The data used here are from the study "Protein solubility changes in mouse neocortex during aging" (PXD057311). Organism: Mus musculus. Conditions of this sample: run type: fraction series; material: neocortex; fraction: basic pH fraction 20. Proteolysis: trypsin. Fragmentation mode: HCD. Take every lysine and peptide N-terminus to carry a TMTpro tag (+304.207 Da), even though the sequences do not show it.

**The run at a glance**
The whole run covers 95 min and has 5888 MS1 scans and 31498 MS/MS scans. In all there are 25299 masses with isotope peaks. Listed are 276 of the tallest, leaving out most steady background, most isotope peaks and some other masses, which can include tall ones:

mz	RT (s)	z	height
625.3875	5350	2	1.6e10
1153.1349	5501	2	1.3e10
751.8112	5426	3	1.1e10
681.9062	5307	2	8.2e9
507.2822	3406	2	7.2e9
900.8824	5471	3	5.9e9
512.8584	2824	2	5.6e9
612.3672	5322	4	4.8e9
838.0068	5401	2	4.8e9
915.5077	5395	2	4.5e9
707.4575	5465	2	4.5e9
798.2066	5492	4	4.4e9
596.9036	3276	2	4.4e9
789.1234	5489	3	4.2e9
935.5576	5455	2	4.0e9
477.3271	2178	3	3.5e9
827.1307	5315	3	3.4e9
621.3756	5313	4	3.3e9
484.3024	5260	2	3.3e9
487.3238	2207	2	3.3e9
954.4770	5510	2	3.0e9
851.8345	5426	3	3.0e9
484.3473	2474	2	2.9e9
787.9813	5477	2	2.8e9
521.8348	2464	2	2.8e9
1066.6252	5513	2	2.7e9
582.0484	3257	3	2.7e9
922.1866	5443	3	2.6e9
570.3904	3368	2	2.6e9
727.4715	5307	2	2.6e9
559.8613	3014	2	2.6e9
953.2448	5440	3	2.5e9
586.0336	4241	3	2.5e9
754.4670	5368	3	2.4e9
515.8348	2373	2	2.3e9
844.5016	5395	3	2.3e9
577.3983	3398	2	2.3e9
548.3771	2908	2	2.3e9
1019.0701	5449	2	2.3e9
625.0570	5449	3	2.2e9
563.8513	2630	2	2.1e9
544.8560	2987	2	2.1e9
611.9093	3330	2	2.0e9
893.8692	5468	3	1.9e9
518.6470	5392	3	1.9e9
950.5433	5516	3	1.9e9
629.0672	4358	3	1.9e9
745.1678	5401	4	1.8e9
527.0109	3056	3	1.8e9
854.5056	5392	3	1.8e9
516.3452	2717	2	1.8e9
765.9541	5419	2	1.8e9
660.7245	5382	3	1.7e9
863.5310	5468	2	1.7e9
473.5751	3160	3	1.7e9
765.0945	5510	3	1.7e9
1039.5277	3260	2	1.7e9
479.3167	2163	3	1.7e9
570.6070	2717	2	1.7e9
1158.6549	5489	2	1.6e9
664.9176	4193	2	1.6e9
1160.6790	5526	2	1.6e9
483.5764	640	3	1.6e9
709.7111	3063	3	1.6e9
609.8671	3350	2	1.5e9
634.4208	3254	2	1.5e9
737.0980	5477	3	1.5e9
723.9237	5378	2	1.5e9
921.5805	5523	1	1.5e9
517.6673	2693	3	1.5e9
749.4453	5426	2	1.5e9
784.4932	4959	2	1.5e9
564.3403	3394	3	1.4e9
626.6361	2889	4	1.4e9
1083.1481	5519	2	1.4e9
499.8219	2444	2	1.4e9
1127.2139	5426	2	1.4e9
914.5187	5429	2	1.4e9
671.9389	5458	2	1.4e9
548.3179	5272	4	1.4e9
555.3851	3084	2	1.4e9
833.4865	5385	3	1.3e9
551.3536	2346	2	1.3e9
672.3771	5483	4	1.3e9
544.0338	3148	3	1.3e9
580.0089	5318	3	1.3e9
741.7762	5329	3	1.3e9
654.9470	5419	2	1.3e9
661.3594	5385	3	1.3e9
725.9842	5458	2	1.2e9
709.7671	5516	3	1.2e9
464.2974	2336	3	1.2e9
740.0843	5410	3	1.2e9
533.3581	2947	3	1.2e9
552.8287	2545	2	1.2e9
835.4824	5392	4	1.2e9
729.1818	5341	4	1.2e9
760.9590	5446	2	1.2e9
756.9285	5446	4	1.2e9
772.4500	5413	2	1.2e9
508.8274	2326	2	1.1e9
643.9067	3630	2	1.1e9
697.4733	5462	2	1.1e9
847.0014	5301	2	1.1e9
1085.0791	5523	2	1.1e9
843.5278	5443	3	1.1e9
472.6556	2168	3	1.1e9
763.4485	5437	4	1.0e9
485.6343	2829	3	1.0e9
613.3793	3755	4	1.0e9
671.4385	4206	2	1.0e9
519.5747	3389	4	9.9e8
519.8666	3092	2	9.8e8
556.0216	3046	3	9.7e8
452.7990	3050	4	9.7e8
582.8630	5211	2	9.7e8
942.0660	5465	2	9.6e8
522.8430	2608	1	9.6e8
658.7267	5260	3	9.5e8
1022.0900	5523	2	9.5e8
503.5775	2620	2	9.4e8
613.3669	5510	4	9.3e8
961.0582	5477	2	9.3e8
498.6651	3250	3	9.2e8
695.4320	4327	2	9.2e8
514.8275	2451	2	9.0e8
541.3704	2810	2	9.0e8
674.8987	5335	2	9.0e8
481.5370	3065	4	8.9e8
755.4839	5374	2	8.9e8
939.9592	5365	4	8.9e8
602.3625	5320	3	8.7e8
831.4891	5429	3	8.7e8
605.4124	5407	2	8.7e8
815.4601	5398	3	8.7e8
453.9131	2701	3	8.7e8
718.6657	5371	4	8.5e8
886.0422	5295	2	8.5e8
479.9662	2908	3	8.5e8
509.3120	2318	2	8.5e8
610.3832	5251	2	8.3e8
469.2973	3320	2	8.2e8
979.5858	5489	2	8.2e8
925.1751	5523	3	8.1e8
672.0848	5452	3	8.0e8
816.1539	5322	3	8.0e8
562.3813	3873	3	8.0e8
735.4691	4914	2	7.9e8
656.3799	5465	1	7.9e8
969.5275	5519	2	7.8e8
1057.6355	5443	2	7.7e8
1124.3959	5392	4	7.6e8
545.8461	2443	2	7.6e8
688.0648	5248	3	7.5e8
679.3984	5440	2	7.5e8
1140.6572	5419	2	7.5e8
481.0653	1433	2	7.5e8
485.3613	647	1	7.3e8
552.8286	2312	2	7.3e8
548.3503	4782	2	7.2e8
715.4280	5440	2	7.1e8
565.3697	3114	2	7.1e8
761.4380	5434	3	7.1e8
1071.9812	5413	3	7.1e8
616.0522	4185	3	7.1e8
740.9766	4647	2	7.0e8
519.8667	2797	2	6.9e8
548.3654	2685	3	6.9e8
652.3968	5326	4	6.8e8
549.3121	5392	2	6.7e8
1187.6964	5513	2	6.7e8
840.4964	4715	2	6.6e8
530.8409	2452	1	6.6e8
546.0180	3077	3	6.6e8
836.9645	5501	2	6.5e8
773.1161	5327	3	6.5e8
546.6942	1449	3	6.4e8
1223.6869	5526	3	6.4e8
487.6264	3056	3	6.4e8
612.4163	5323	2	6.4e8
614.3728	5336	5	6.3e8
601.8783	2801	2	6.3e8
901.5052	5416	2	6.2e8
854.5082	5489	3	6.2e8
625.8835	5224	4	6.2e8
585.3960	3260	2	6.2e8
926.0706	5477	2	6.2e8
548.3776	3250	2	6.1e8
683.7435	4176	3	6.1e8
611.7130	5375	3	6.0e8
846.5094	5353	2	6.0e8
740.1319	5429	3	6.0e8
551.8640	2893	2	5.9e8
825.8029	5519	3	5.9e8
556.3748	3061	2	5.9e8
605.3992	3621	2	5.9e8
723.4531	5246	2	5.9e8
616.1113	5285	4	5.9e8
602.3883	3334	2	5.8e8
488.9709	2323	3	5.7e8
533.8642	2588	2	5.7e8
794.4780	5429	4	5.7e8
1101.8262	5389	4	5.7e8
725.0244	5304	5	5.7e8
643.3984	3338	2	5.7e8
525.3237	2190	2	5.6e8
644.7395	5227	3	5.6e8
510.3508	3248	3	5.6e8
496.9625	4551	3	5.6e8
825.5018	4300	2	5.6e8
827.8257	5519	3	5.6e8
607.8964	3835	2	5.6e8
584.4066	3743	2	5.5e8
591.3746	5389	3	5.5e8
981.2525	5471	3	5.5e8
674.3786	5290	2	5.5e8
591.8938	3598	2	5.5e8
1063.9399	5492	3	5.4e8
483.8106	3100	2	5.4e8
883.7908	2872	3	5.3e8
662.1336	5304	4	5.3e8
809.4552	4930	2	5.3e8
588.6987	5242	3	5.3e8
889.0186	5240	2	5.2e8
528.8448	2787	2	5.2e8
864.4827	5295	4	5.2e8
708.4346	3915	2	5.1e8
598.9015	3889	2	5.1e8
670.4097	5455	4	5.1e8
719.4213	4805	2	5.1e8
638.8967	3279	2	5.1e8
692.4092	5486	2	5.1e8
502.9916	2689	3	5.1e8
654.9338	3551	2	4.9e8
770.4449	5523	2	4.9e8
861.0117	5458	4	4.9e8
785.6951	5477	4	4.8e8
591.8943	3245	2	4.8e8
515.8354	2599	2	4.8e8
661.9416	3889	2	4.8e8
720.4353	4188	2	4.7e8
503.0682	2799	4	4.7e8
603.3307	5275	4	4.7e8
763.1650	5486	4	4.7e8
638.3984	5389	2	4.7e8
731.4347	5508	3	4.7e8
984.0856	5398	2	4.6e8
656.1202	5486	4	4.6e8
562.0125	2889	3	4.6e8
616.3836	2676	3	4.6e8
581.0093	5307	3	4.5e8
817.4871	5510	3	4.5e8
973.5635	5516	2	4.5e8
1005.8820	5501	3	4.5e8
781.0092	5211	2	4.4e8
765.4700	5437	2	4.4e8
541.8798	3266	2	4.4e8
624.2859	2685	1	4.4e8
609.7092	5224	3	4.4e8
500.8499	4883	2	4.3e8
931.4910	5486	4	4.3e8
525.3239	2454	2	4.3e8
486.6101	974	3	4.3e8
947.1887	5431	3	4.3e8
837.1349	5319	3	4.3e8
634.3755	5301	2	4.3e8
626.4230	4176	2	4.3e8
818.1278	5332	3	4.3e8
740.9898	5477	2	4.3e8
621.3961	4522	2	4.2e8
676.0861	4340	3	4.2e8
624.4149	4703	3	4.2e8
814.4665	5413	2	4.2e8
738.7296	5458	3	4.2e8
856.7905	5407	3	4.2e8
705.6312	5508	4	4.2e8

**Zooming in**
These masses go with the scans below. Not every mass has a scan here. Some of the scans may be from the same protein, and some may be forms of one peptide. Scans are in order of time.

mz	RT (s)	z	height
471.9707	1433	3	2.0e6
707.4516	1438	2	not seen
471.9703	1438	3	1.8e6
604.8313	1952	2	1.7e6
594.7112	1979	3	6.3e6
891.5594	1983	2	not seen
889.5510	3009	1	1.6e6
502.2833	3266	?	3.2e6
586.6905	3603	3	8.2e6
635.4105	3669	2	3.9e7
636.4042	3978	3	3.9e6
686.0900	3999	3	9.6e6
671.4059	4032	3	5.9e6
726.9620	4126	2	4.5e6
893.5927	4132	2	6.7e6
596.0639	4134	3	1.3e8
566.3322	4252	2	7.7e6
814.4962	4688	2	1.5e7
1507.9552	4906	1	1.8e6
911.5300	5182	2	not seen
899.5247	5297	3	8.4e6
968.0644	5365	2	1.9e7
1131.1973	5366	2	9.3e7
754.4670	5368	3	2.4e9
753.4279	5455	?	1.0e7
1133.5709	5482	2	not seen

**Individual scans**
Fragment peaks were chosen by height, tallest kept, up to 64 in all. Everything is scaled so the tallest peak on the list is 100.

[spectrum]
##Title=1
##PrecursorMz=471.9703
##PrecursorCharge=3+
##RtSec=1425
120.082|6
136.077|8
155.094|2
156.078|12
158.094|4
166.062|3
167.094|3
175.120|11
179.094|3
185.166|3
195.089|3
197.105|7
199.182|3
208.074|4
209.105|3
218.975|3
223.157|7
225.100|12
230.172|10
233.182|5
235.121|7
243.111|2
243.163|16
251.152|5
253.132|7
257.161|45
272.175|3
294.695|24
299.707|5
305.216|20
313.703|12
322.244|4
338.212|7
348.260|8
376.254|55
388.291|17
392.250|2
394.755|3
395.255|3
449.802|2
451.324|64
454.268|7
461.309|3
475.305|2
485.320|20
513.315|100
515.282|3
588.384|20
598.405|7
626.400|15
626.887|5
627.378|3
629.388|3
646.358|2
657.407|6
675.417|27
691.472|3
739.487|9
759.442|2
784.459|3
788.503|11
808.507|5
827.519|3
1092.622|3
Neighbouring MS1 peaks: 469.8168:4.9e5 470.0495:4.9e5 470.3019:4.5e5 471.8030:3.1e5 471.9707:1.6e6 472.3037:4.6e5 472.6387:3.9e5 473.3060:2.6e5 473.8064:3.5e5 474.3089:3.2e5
Peak annotations:
197.105 → int SH-CO
223.157 → int HI-CO
225.100 → int SH
251.152 → int HI
257.161 → b2^2+
294.695 → y2^2+
305.216 → tag ion
313.703 → b3^2+
338.212 → y3^2+
348.260 → a1
376.254 → b1
394.755 → y4^2+
451.324 → y1
485.320 → a2
513.315 → b2
588.384 → y2
598.405 → a3
626.400 → b3
657.407 → y3-H2O
675.417 → y3
739.487 → b4
788.503 → y4
808.507 → b5-H2O
Proposed sequence: AHILSHK
Probability: 0.99

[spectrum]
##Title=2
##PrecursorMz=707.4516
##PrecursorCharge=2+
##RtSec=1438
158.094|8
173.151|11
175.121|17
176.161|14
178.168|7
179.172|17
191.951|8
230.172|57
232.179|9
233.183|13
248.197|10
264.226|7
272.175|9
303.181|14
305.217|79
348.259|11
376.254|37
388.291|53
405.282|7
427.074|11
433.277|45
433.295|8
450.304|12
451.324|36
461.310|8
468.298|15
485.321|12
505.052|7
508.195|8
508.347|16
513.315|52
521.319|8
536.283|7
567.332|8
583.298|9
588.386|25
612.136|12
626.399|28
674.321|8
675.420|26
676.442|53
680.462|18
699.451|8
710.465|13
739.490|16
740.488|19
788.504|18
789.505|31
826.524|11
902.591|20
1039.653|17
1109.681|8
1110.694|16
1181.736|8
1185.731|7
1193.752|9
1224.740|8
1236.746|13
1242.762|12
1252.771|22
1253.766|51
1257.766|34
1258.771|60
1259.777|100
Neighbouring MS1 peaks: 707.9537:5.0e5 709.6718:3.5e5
The same neutral mass as scan 1, in a different charge state and at about the same time. Recurring here: scan 1's b1, b2, b3, b4, y1, y2, y3 and y4.
Peak annotations:
305.217 → tag ion
348.259 → a1
376.254 → b1
451.324 → y1
485.321 → a2
513.315 → b2
588.386 → y2
626.399 → b3
675.420 → y3
739.490 → b4
788.504 → y4
826.524 → b5
Proposed sequence: AHILSHK
Probability: 0.98

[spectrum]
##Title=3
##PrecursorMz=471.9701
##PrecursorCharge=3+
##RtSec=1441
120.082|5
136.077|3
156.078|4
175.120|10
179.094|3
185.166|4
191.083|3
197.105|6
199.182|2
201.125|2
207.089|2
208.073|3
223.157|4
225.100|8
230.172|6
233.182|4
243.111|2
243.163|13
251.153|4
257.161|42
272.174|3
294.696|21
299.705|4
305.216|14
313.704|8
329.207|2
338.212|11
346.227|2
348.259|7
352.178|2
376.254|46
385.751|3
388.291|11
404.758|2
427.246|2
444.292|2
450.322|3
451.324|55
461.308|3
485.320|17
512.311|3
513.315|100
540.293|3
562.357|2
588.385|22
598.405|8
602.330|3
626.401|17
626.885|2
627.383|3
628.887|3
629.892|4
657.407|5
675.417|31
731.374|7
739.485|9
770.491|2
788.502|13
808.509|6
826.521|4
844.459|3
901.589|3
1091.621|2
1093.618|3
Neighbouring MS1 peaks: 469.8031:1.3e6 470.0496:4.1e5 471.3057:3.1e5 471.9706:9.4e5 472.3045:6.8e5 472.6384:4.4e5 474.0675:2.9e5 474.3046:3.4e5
Same neutral mass as scan 2, in a different charge state and at about the same time. Shared peaks include scan 2's b2, b3, b4, b5, y1, y2, y3 and y4.
Peak annotations:
197.105 → int SH-CO
201.125 → int LS
207.089 → int SH-H2O
223.157 → int HI-CO
225.100 → int SH
251.153 → int HI
257.161 → b2^2+
294.696 → y2^2+
305.216 → tag ion
313.704 → b3^2+
329.207 → y3-H2O^2+
338.212 → y3^2+
348.259 → a1
376.254 → b1
385.751 → y4-H2O^2+
404.758 → b5-H2O^2+
451.324 → y1
485.320 → a2
513.315 → b2
588.385 → y2
598.405 → a3
626.401 → b3
657.407 → y3-H2O
675.417 → y3
739.485 → b4
770.491 → y4-H2O
788.502 → y4
808.509 → b5-H2O
826.521 → b5
901.589 → y5
Proposed sequence: AHILSHK
Probability: 0.99

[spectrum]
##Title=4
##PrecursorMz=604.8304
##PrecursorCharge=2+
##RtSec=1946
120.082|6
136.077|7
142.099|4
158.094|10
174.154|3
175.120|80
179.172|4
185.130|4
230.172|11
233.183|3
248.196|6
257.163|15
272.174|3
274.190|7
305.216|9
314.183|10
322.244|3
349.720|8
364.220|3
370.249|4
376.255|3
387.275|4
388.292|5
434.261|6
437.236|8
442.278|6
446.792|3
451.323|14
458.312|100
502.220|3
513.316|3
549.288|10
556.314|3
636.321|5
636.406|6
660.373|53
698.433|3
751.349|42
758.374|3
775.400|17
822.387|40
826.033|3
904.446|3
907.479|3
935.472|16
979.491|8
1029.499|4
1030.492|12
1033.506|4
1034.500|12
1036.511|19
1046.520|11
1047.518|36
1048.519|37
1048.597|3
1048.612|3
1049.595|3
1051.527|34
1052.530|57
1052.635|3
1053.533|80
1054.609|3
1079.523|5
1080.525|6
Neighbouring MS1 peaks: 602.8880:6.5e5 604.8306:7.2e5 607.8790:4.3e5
Peak annotations:
158.094 → y1-NH3
175.120 → y1
185.130 → int AL
257.163 → y2-NH3
274.190 → y2
305.216 → tag ion
370.249 → y3-NH3
387.275 → y3
434.261 → b1
458.312 → y4
549.288 → b2
556.314 → y5-NH3
636.321 → b3
660.373 → y6
751.349 → b4
758.374 → y7-NH3
775.400 → y7
822.387 → b5
907.479 → a6
935.472 → b6
Proposed sequence: EDSDALVR
Probability: 0.99

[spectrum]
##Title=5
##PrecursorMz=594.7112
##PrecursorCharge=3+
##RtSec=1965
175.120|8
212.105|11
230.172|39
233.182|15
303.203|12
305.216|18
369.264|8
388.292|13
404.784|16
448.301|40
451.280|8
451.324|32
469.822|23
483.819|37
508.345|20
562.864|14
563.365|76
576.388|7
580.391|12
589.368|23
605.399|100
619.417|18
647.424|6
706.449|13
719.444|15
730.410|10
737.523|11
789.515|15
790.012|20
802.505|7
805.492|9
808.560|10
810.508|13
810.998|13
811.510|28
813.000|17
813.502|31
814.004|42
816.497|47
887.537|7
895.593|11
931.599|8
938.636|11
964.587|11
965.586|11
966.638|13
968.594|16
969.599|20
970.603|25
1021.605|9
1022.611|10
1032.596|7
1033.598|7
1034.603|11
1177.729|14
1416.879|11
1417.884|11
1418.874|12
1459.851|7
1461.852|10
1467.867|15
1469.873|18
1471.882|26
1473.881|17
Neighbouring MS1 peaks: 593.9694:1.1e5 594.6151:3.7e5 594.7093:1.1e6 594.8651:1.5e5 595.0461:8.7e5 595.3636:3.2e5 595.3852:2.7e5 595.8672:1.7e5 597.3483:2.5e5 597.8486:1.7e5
Peak annotations:
303.203 → y3^2+
305.216 → tag ion
369.264 → b1^2+
404.784 → b2^2+
448.301 → b3^2+
451.324 → y1
483.819 → b4^2+
508.345 → y2
589.368 → b6^2+
605.399 → y3
719.444 → y4
737.523 → b1
808.560 → b2
816.497 → y5
887.537 → y6
895.593 → b3
938.636 → a4
966.638 → b4
1177.729 → b6
Proposed sequence: KASAPNPGK
Probability: 0.99

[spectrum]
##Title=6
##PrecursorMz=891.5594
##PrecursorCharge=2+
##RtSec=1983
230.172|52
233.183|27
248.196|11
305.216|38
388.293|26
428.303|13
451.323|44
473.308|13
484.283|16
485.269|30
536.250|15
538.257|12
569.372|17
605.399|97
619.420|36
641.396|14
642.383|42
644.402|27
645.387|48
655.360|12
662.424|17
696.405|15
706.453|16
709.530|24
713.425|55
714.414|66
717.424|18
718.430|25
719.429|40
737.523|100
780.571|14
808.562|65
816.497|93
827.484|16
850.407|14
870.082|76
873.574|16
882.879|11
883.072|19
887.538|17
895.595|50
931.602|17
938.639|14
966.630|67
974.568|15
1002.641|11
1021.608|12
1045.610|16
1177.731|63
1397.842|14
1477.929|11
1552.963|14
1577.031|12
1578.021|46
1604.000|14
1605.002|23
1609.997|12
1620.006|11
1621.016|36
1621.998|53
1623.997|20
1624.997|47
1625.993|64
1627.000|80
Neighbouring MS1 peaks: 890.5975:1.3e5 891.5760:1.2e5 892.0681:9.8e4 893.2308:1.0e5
The same neutral mass as scan 5, in a different charge state and at about the same time. Shared peaks include scan 5's b2, b3, b4, b6, y1, y3, y5 and y6.
Peak annotations:
305.216 → tag ion
451.323 → y1
605.399 → y3
709.530 → a1
737.523 → b1
780.571 → a2
808.562 → b2
816.497 → y5
887.538 → y6
895.595 → b3
938.639 → a4
966.630 → b4
974.568 → y7
1045.610 → y8
1177.731 → b6
Proposed sequence: KASAPNPGK
Probability: 0.90

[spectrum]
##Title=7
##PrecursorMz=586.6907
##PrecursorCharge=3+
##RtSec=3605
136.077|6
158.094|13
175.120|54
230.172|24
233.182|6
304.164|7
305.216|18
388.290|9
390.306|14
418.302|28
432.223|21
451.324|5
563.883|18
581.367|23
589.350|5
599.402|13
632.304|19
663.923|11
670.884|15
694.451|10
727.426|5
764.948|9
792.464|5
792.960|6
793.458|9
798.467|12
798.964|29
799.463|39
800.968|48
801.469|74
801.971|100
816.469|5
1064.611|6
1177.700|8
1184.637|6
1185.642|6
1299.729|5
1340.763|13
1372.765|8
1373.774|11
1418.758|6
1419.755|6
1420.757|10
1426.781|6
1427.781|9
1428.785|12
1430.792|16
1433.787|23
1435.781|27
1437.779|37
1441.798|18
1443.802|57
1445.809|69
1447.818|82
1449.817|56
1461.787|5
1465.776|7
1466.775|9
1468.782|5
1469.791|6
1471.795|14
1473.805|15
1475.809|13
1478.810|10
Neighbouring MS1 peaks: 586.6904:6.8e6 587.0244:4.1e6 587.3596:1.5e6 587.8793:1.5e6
Peak annotations:
136.077 → immonium Y
158.094 → y1-NH3
175.120 → y1
304.164 → y2
305.216 → tag ion
390.306 → a1
418.302 → b1
432.223 → y3
563.883 → b4^2+
581.367 → b2
589.350 → y7^2+
599.402 → b5^2+
632.304 → y5
663.923 → b6^2+
670.884 → y8^2+
694.451 → b3
1064.611 → y6
1177.700 → y7
1340.763 → y8
Proposed sequence: LYLKAEQER
Probability: 0.99

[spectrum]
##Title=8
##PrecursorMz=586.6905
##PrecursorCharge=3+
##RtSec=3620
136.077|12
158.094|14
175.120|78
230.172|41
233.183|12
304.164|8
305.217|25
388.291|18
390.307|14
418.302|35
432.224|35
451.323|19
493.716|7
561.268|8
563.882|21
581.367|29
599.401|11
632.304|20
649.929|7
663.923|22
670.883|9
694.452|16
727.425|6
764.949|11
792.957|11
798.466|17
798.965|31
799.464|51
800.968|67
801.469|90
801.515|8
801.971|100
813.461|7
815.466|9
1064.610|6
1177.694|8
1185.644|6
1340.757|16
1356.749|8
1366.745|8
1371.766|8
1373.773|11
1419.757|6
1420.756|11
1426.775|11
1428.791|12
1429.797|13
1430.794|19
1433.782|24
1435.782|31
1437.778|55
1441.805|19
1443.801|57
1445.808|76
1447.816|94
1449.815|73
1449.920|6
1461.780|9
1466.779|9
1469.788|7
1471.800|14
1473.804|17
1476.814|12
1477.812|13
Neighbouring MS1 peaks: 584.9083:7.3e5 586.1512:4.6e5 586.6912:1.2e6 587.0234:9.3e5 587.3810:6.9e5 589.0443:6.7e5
Same precursor as scan 7 and at about the same time. Recurring here: scan 7's y1, y2, y3, y5, y6, y7, y8 and y8^2+.
Peak annotations:
136.077 → immonium Y
158.094 → y1-NH3
175.120 → y1
304.164 → y2
305.217 → tag ion
390.307 → a1
418.302 → b1
432.224 → y3
561.268 → y4
563.882 → b4^2+
581.367 → b2
599.401 → b5^2+
632.304 → y5
663.923 → b6^2+
670.883 → y8^2+
694.452 → b3
1064.610 → y6
1177.694 → y7
1340.757 → y8
Proposed sequence: LYLKAEQER
Probability: 0.99

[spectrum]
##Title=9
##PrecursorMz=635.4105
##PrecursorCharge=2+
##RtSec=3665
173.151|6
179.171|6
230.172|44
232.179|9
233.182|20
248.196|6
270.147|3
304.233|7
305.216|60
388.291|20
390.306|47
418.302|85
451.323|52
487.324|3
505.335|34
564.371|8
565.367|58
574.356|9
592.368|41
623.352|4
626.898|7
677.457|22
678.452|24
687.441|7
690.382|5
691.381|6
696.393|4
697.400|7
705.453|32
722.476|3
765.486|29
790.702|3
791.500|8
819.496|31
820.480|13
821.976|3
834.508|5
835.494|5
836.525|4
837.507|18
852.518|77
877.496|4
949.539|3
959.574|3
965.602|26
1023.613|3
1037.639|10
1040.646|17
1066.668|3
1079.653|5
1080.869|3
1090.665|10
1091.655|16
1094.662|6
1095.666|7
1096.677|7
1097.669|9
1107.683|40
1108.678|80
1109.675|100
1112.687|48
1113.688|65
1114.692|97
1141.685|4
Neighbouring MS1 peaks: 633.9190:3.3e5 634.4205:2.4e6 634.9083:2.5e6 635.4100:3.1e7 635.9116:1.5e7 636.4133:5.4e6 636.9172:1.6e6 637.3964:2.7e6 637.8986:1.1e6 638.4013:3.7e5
Peak annotations: no ion series assigned
Proposed sequence: unknown

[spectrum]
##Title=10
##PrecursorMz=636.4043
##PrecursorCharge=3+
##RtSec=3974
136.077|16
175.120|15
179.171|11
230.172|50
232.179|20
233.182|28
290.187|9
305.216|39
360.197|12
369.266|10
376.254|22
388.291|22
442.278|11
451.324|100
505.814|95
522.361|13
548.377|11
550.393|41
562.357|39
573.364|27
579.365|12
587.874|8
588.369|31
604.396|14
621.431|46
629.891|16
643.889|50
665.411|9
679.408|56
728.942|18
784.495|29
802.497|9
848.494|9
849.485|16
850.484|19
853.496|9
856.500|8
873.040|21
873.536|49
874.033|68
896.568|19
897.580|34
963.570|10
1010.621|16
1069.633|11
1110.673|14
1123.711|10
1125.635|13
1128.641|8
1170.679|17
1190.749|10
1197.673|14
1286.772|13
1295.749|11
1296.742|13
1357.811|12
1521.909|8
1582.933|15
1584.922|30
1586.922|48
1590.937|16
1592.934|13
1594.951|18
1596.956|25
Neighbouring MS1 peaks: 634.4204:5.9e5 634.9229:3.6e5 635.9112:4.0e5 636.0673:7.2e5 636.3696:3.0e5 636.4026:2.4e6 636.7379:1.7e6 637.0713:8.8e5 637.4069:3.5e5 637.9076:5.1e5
Peak annotations:
136.077 → immonium Y
305.216 → tag ion
369.266 → b1^2+
451.324 → y1
505.814 → b4^2+
550.393 → y2
562.357 → b5^2+
621.431 → y3
643.889 → b6^2+
679.408 → b7^2+
728.942 → b8^2+
784.495 → y4
897.580 → y5
1010.621 → b4
1069.633 → y7
1123.711 → b5
1170.679 → y8
1286.772 → b6
1357.811 → b7
Proposed sequence: KTGDLYAVK
Probability: 0.99

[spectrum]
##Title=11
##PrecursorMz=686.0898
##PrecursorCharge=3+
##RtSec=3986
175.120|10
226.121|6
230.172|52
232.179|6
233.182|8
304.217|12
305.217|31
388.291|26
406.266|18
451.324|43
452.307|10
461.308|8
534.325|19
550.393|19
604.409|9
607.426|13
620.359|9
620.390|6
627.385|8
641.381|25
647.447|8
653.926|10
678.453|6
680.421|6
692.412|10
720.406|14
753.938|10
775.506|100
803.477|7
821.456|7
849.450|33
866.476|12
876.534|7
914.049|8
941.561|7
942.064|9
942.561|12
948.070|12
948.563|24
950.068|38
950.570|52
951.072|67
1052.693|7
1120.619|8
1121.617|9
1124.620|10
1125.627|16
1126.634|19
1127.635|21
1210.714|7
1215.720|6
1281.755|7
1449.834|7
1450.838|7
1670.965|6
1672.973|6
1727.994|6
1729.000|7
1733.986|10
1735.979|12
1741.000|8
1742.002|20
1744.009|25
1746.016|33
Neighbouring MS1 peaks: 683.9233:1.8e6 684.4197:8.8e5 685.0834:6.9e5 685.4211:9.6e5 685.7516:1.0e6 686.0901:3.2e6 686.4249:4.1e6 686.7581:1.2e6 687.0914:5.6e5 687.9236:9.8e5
Peak annotations:
305.217 → tag ion
406.266 → b1
451.324 → y1
534.325 → b2
550.393 → y2
604.409 → y5^2+
641.381 → b5^2+
678.453 → y3
692.412 → a3
720.406 → b3
753.938 → b7^2+
775.506 → y4
803.477 → b8^2+
821.456 → a4
849.450 → b4
1281.755 → b5
Proposed sequence: TQWEKPQVK
Probability: 0.99

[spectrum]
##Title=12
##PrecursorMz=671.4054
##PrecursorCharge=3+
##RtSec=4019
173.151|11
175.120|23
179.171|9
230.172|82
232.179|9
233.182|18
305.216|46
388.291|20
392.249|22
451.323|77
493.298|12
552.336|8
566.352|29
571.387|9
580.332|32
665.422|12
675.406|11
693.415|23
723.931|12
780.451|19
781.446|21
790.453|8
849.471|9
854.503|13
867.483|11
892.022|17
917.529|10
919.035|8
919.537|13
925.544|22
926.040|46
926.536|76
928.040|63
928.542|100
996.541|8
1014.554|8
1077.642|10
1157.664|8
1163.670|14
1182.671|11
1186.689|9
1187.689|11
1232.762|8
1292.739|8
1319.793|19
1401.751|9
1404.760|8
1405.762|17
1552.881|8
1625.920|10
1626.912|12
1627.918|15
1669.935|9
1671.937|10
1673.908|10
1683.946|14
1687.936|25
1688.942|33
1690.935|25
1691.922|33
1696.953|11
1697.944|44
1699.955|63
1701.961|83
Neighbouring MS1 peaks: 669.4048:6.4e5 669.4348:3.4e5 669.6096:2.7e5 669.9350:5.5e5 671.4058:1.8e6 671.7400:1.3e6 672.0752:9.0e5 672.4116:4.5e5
Peak annotations:
305.216 → tag ion
392.249 → b1
451.323 → y1
493.298 → b2
552.336 → a3
566.352 → y2
580.332 → b3
665.422 → a4
675.406 → b4-H2O
693.415 → b4
723.931 → b8^2+
780.451 → b5
781.446 → b9^2+
849.471 → b6-H2O
867.483 → b6
996.541 → b7-H2O
1014.554 → b7
1232.762 → y5
1319.793 → y6
Proposed sequence: STSISSFKDK
Probability: 0.99

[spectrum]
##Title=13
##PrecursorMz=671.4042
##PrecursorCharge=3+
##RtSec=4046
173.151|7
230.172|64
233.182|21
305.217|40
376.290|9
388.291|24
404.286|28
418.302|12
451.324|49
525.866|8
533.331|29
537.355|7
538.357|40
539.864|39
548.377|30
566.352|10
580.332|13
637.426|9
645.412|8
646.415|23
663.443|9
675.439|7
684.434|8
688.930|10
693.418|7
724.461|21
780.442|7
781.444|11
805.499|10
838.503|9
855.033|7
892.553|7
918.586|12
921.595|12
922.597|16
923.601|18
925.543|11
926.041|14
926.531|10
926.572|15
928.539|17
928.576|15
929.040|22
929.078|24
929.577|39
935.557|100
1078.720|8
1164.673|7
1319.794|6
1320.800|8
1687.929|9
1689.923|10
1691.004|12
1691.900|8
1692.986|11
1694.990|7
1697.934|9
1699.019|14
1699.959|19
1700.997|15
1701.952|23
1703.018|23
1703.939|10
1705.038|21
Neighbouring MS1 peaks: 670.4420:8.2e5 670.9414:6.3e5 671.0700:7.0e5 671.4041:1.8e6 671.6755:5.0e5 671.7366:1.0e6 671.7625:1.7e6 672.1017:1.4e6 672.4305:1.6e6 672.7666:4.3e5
The same precursor as scan 12 and at about the same time. Recurring here: scan 12's b3, b4, b5, b9^2+, y1, y2 and y6.
Peak annotations:
305.217 → tag ion
451.324 → y1
566.352 → y2
580.332 → b3
693.418 → b4
780.442 → b5
781.444 → b9^2+
1319.794 → y6
1320.800 → y6 isotope
Proposed sequence: STSISSFKDK
Probability: 0.90

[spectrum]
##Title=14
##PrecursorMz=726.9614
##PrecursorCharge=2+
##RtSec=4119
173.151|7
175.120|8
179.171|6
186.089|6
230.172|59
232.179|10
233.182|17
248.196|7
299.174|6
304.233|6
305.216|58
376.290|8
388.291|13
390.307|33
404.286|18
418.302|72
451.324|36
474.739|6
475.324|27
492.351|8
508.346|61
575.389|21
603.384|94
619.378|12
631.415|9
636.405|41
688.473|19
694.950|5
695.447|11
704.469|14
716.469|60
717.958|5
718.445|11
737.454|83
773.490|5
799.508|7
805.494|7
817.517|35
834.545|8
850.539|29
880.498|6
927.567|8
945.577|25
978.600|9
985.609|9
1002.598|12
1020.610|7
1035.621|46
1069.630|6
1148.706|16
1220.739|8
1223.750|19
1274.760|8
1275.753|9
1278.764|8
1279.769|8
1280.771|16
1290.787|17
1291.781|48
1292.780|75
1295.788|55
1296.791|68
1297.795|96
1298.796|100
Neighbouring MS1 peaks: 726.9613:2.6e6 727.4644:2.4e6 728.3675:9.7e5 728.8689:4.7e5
Peak annotations:
186.089 → int GQ
299.174 → int GQI
305.216 → tag ion
390.307 → a1
418.302 → b1
451.324 → y1
475.324 → b2
508.346 → y2
575.389 → a3
603.384 → b3
619.378 → y3-NH3
636.405 → y3
688.473 → a4
716.469 → b4
717.958 → precursor-H2O^2+
718.445 → precursor-NH3^2+
737.454 → y4
799.508 → b5-H2O
817.517 → b5
850.539 → y5
927.567 → b6-H2O
945.577 → b6
978.600 → y6
1002.598 → b7
1035.621 → y7
Proposed sequence: LGQITQGK
Probability: 0.99

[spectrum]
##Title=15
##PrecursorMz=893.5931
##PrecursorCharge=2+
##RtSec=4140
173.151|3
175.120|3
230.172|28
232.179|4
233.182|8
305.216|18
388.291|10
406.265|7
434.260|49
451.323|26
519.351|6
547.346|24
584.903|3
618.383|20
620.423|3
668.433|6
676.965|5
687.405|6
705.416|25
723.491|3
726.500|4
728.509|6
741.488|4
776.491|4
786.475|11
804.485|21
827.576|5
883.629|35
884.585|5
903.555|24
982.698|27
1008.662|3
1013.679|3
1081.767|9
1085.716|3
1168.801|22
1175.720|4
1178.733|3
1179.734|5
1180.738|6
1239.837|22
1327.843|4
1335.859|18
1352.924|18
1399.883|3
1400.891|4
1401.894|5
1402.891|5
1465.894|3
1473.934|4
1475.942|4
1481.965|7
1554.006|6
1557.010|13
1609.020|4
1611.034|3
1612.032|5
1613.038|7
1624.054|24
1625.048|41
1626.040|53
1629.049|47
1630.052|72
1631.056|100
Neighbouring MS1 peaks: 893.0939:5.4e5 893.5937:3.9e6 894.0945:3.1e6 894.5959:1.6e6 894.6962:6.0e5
Peak annotations:
305.216 → tag ion
406.265 → a1
434.260 → b1
451.323 → y1
519.351 → a2
547.346 → b2
584.903 → y5^2+
618.383 → b3
620.423 → y6^2+
668.433 → b7^2+
676.965 → y7^2+
687.405 → b4-H2O
705.416 → b4
776.491 → a5
786.475 → b5-H2O
804.485 → b5
883.629 → y2
884.585 → precursor-H2O^2+
903.555 → b6
982.698 → y3
1081.767 → y4
1168.801 → y5
1239.837 → y6
1335.859 → b7
1352.924 → y7
Proposed sequence: EIASVVKK
Probability: 0.99

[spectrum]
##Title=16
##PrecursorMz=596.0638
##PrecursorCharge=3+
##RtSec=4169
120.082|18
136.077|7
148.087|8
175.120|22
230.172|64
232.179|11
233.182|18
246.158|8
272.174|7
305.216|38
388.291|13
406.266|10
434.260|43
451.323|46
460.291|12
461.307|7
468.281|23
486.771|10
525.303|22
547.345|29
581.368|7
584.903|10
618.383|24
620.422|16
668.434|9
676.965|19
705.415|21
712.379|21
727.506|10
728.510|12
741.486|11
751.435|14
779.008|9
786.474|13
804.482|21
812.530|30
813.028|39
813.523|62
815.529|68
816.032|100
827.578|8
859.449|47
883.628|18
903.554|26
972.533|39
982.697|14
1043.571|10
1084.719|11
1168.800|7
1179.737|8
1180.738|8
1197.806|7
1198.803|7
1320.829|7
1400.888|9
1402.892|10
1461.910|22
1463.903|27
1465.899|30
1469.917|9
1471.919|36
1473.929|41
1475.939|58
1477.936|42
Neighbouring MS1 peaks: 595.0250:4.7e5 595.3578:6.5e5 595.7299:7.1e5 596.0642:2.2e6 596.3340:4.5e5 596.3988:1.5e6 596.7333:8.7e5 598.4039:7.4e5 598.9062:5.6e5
The same neutral mass as scan 15, at another charge and at about the same time. The peaks in common include that scan's b7^2+, y1, y2, y3, y5, y5^2+, y6^2+ and y7^2+.
Peak annotations:
305.216 → tag ion
406.266 → a1
434.260 → b1
451.323 → y1
547.345 → b2
584.903 → y5^2+
618.383 → b3
620.422 → y6^2+
668.434 → b7^2+
676.965 → y7^2+
705.415 → b4
786.474 → b5-H2O
804.482 → b5
883.628 → y2
903.554 → b6
982.697 → y3
1168.800 → y5
Proposed sequence: EIASVVKK
Probability: 0.99

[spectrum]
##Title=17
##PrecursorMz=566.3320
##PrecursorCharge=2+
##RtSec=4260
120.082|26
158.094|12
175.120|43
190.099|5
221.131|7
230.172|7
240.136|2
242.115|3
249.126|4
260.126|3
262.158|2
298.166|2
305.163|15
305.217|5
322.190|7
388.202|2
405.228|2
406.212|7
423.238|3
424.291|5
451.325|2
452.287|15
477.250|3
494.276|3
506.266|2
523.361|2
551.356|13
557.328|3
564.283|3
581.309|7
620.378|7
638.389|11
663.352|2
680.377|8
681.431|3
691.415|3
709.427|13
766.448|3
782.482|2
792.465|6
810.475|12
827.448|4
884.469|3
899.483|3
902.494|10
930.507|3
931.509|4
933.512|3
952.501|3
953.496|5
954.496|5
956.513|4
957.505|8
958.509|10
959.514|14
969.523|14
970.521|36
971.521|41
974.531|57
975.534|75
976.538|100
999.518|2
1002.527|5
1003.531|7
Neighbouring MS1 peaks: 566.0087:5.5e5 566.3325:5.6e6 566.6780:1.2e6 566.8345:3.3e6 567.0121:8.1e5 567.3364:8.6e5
Peak annotations:
120.082 → immonium F
158.094 → y1-NH3
175.120 → y1
242.115 → int SAT-H2O
260.126 → int SAT
305.163 → y2-NH3
305.217 → tag ion
322.190 → y2
405.228 → y3-H2O
406.212 → y3-NH3
423.238 → y3
424.291 → a1
452.287 → b1
477.250 → y4-NH3
494.276 → y4
523.361 → a2
551.356 → b2
557.328 → precursor-H2O^2+
564.283 → y5-NH3
581.309 → y5
620.378 → b3-H2O
638.389 → b3
663.352 → y6-NH3
680.377 → y6
681.431 → a4
691.415 → b4-H2O
709.427 → b4
782.482 → a5
792.465 → b5-H2O
810.475 → b5
Proposed sequence: FVSATFR
Probability: 0.99

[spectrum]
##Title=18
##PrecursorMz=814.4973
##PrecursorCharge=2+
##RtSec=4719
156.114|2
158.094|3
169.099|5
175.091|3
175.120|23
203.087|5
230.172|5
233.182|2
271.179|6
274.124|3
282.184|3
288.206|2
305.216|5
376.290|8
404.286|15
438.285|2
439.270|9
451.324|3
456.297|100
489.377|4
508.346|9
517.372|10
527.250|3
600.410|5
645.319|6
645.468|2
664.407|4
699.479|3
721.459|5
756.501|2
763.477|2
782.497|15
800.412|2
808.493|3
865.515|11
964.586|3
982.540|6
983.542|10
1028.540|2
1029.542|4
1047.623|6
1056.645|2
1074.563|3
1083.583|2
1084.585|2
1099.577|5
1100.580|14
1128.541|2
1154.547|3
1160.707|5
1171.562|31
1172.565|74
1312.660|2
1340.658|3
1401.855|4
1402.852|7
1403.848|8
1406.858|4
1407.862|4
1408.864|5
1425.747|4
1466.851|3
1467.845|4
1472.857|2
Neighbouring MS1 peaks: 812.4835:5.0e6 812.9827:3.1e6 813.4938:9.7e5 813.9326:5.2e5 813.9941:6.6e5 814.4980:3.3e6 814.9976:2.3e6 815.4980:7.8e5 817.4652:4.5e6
Peak annotations:
305.216 → tag ion
376.290 → a1
404.286 → b1
451.324 → y1
489.377 → a2
508.346 → y2
517.372 → b2
600.410 → b3-CH4SO
664.407 → b3
699.479 → b4-CH4SO
721.459 → y5
756.501 → b5-CH4SO
763.477 → b4
782.497 → precursor-CH4SO^2+
808.493 → y6
865.515 → y7
964.586 → y8
1047.623 → y9-CH4SO
1056.645 → b9-CH4SO
1160.707 → y10-CH4SO
Proposed sequence: VIM(+15.99)VGSGGVGK
Probability: 0.90

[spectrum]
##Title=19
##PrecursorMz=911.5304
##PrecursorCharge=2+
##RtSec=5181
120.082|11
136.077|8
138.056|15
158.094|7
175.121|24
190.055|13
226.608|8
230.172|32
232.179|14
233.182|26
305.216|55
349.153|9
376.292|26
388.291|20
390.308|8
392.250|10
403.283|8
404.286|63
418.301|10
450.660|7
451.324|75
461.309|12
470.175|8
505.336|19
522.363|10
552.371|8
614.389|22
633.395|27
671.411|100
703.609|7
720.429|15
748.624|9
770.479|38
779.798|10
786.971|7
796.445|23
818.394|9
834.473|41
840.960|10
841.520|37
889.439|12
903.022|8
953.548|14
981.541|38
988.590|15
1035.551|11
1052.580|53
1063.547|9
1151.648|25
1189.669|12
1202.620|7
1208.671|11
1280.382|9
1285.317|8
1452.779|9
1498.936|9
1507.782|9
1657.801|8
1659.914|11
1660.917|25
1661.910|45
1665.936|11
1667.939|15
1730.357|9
Peak annotations:
120.082 → immonium F
136.077 → immonium Y
305.216 → tag ion
349.153 → int SNF
376.292 → a1
404.286 → b1
451.324 → y1
505.336 → b2
614.389 → y2
633.395 → b3
671.411 → y3
720.429 → b4
770.479 → y4
834.473 → b5
841.520 → y5
903.022 → precursor-NH3^2+
953.548 → a6
981.541 → b6
988.590 → y6
1035.551 → b7-NH3
1052.580 → b7
1151.648 → b8
1189.669 → y8
1208.671 → b9
Proposed sequence: VTQSNFAVGYK
Probability: 0.99

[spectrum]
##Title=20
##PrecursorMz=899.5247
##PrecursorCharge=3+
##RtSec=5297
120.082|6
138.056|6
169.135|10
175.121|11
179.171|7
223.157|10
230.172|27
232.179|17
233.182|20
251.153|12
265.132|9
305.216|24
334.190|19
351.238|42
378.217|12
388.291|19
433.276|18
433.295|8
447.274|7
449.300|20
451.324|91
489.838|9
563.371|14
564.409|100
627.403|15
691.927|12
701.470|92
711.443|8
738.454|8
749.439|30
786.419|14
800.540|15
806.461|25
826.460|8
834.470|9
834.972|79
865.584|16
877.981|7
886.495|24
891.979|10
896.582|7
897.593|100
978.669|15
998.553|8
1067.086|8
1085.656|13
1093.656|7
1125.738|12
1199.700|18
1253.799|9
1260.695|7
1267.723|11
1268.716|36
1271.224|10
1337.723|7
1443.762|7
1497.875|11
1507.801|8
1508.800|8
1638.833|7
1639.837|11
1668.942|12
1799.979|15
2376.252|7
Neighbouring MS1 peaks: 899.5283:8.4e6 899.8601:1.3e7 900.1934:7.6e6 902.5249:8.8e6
Peak annotations:
120.082 → immonium F
223.157 → int HL-CO
251.153 → int HL
305.216 → tag ion
334.190 → int PVH
351.238 → y3^2+
433.276 → b1
433.295 → b2^2+
447.274 → int PVHL
449.300 → y5^2+
451.324 → y1
489.838 → b3^2+
563.371 → b4^2+
564.409 → y2
627.403 → b5^2+
691.927 → b6^2+
701.470 → y3
749.439 → b7^2+
786.419 → y11^2+
800.540 → y4
806.461 → b8^2+
826.460 → b9-NH3^2+
834.972 → b9^2+
865.584 → b2
891.979 → b10-NH3^2+
897.593 → y5
978.669 → b3
998.553 → b12^2+
1067.086 → b13^2+
1085.656 → y7
1125.738 → b4
1199.700 → y8
1253.799 → b5
1443.762 → y10
1497.875 → b7
1668.942 → b9
1799.979 → b10
Proposed sequence: QKLFQEDNGMPVHLK
Probability: 0.99

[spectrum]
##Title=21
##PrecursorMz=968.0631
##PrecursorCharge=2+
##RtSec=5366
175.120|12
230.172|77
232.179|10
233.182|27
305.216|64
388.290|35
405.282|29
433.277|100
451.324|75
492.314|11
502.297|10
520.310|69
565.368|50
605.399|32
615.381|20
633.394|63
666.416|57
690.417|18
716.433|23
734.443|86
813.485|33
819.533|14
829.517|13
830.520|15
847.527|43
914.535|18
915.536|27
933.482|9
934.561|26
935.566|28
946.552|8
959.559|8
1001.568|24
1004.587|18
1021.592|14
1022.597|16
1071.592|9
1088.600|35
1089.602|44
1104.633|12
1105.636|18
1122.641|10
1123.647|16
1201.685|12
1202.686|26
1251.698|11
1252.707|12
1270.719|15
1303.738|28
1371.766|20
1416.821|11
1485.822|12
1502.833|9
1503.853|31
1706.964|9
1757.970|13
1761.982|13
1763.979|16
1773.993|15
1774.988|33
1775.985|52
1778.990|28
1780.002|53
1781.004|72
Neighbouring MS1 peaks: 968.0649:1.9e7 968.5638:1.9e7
Peak annotations:
305.216 → tag ion
405.282 → a1
433.277 → b1
451.324 → y1
492.314 → a2
502.297 → b2-H2O
520.310 → b2
565.368 → y2
605.399 → a3
615.381 → b3-H2O
633.394 → b3
666.416 → y3
716.433 → b4-H2O
734.443 → b4
813.485 → y4
819.533 → a5
829.517 → b5-H2O
847.527 → b5
914.535 → y5
934.561 → b6
935.566 → b6 isotope
959.559 → precursor-NH3^2+
1001.568 → y6
1021.592 → b7
1022.597 → b7 isotope
1088.600 → y7
1089.602 → y7 isotope
1104.633 → b8-H2O
1122.641 → b8
1201.685 → y8
1251.698 → b9-H2O
1252.707 → b9-H2O isotope
1485.822 → y11-NH3
Proposed sequence: QSLTLSSTFTNK
Probability: 0.99

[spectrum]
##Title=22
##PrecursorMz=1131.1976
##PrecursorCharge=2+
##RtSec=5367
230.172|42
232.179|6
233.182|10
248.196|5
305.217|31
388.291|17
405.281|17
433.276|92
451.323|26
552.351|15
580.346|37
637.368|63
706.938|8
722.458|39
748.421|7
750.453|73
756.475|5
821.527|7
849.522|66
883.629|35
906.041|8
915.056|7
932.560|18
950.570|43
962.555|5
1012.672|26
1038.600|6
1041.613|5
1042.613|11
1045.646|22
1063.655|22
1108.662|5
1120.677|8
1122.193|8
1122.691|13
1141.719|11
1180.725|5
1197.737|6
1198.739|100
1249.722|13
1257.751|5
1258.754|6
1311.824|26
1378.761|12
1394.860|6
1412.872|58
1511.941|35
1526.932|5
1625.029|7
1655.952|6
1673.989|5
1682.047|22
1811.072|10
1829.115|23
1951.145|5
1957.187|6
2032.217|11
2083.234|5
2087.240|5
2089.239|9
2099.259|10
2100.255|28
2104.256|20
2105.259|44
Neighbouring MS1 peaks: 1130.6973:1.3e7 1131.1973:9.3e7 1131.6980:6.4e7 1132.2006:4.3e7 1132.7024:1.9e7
Peak annotations:
305.217 → tag ion
405.281 → a1
433.276 → b1
451.323 → y1
552.351 → a2
580.346 → b2
637.368 → b3
706.938 → y7^2+
722.458 → a4
748.421 → int GEEK
750.453 → b4
756.475 → y8^2+
821.527 → a5
849.522 → b5
883.629 → y2
906.041 → b11^2+
915.056 → y11^2+
932.560 → b6-H2O
950.570 → b6
1012.672 → y3
1045.646 → b7-H2O
1063.655 → b7
1120.677 → b8
1122.193 → precursor-H2O^2+
1122.691 → precursor-NH3^2+
1141.719 → y4
1180.725 → y5-H2O
1198.739 → y5
1249.722 → b9
1311.824 → y6
1378.761 → b10
1394.860 → y7-H2O
1412.872 → y7
1511.941 → y8
1625.029 → y9
1682.047 → y10
1811.072 → b11
1829.115 → y11
Proposed sequence: QFGIVTIGEEKK
Probability: 0.99

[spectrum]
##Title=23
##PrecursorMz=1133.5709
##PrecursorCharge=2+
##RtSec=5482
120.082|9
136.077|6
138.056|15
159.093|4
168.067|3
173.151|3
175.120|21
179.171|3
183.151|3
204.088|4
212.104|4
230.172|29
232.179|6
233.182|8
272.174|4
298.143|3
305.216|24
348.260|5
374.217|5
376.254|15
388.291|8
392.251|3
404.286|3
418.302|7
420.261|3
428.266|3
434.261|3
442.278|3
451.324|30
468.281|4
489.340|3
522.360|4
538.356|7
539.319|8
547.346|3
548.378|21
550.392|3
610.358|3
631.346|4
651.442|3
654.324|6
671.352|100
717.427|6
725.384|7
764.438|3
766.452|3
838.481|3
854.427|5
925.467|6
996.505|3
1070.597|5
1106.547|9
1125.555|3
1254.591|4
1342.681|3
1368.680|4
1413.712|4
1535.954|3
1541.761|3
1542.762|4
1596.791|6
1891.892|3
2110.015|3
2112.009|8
Peak annotations:
136.077 → immonium Y
175.120 → y1
298.143 → int PAE
305.216 → tag ion
348.260 → a1
374.217 → y3
376.254 → b1
539.319 → b2
610.358 → b3
654.324 → y6-NH3
671.352 → y6
725.384 → b4
854.427 → b5
925.467 → b6
996.505 → b7
1125.555 → b8
1254.591 → b9
1541.761 → y14
1542.762 → y14 isotope
Proposed sequence: AYADEAAEELLDPAEAQR
Probability: 0.99

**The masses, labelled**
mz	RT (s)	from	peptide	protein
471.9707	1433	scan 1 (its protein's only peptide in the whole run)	AHILSHK	Farp1 (rests on one peptide)
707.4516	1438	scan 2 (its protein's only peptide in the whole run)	AHILSHK	Farp1 (rests on one peptide)
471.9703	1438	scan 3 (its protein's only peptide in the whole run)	AHILSHK	Farp1 (rests on one peptide)
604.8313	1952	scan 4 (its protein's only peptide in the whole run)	EDSDALVR	Kit (rests on one peptide)
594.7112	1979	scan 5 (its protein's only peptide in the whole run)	KASAPNPGK	Rasal1 (rests on one peptide)
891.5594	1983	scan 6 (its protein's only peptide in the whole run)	KASAPNPGK	Rasal1 (rests on one peptide)
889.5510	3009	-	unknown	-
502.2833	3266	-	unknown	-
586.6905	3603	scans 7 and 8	LYLKAEQER	Prpf8
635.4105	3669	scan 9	unknown	-
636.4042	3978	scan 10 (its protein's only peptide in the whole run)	KTGDLYAVK	Tbk1 (rests on one peptide)
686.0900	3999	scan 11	TQWEKPQVK	Ryr2 (or a close relative)
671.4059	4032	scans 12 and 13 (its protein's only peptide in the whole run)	STSISSFKDK	Pls1 (rests on one peptide)
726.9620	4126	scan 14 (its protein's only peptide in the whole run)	LGQITQGK	Prrc2b (rests on one peptide)
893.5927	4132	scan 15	EIASVVKK	Got2
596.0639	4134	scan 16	EIASVVKK	Got2
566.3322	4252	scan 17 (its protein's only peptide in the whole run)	FVSATFR	As3mt (rests on one peptide)
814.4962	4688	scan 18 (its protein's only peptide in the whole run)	VIM(+15.99)VGSGGVGK	Rala (or a close relative) (rests on one peptide)
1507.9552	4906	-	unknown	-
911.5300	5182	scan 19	VTQSNFAVGYK	Vdac1
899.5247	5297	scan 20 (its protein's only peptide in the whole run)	QKLFQEDNGMPVHLK	Cox7a2 (rests on one peptide)
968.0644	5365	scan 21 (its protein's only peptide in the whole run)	QSLTLSSTFTNK	Slc5a7 (rests on one peptide)
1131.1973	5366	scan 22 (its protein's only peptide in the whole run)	QFGIVTIGEEKK	Gpm6a (rests on one peptide)
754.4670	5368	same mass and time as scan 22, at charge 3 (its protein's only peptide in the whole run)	QFGIVTIGEEKK	Gpm6a (rests on one peptide)
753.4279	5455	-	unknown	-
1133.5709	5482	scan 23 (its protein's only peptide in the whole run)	AYADEAAEELLDPAEAQR	Plxnd1 (rests on one peptide)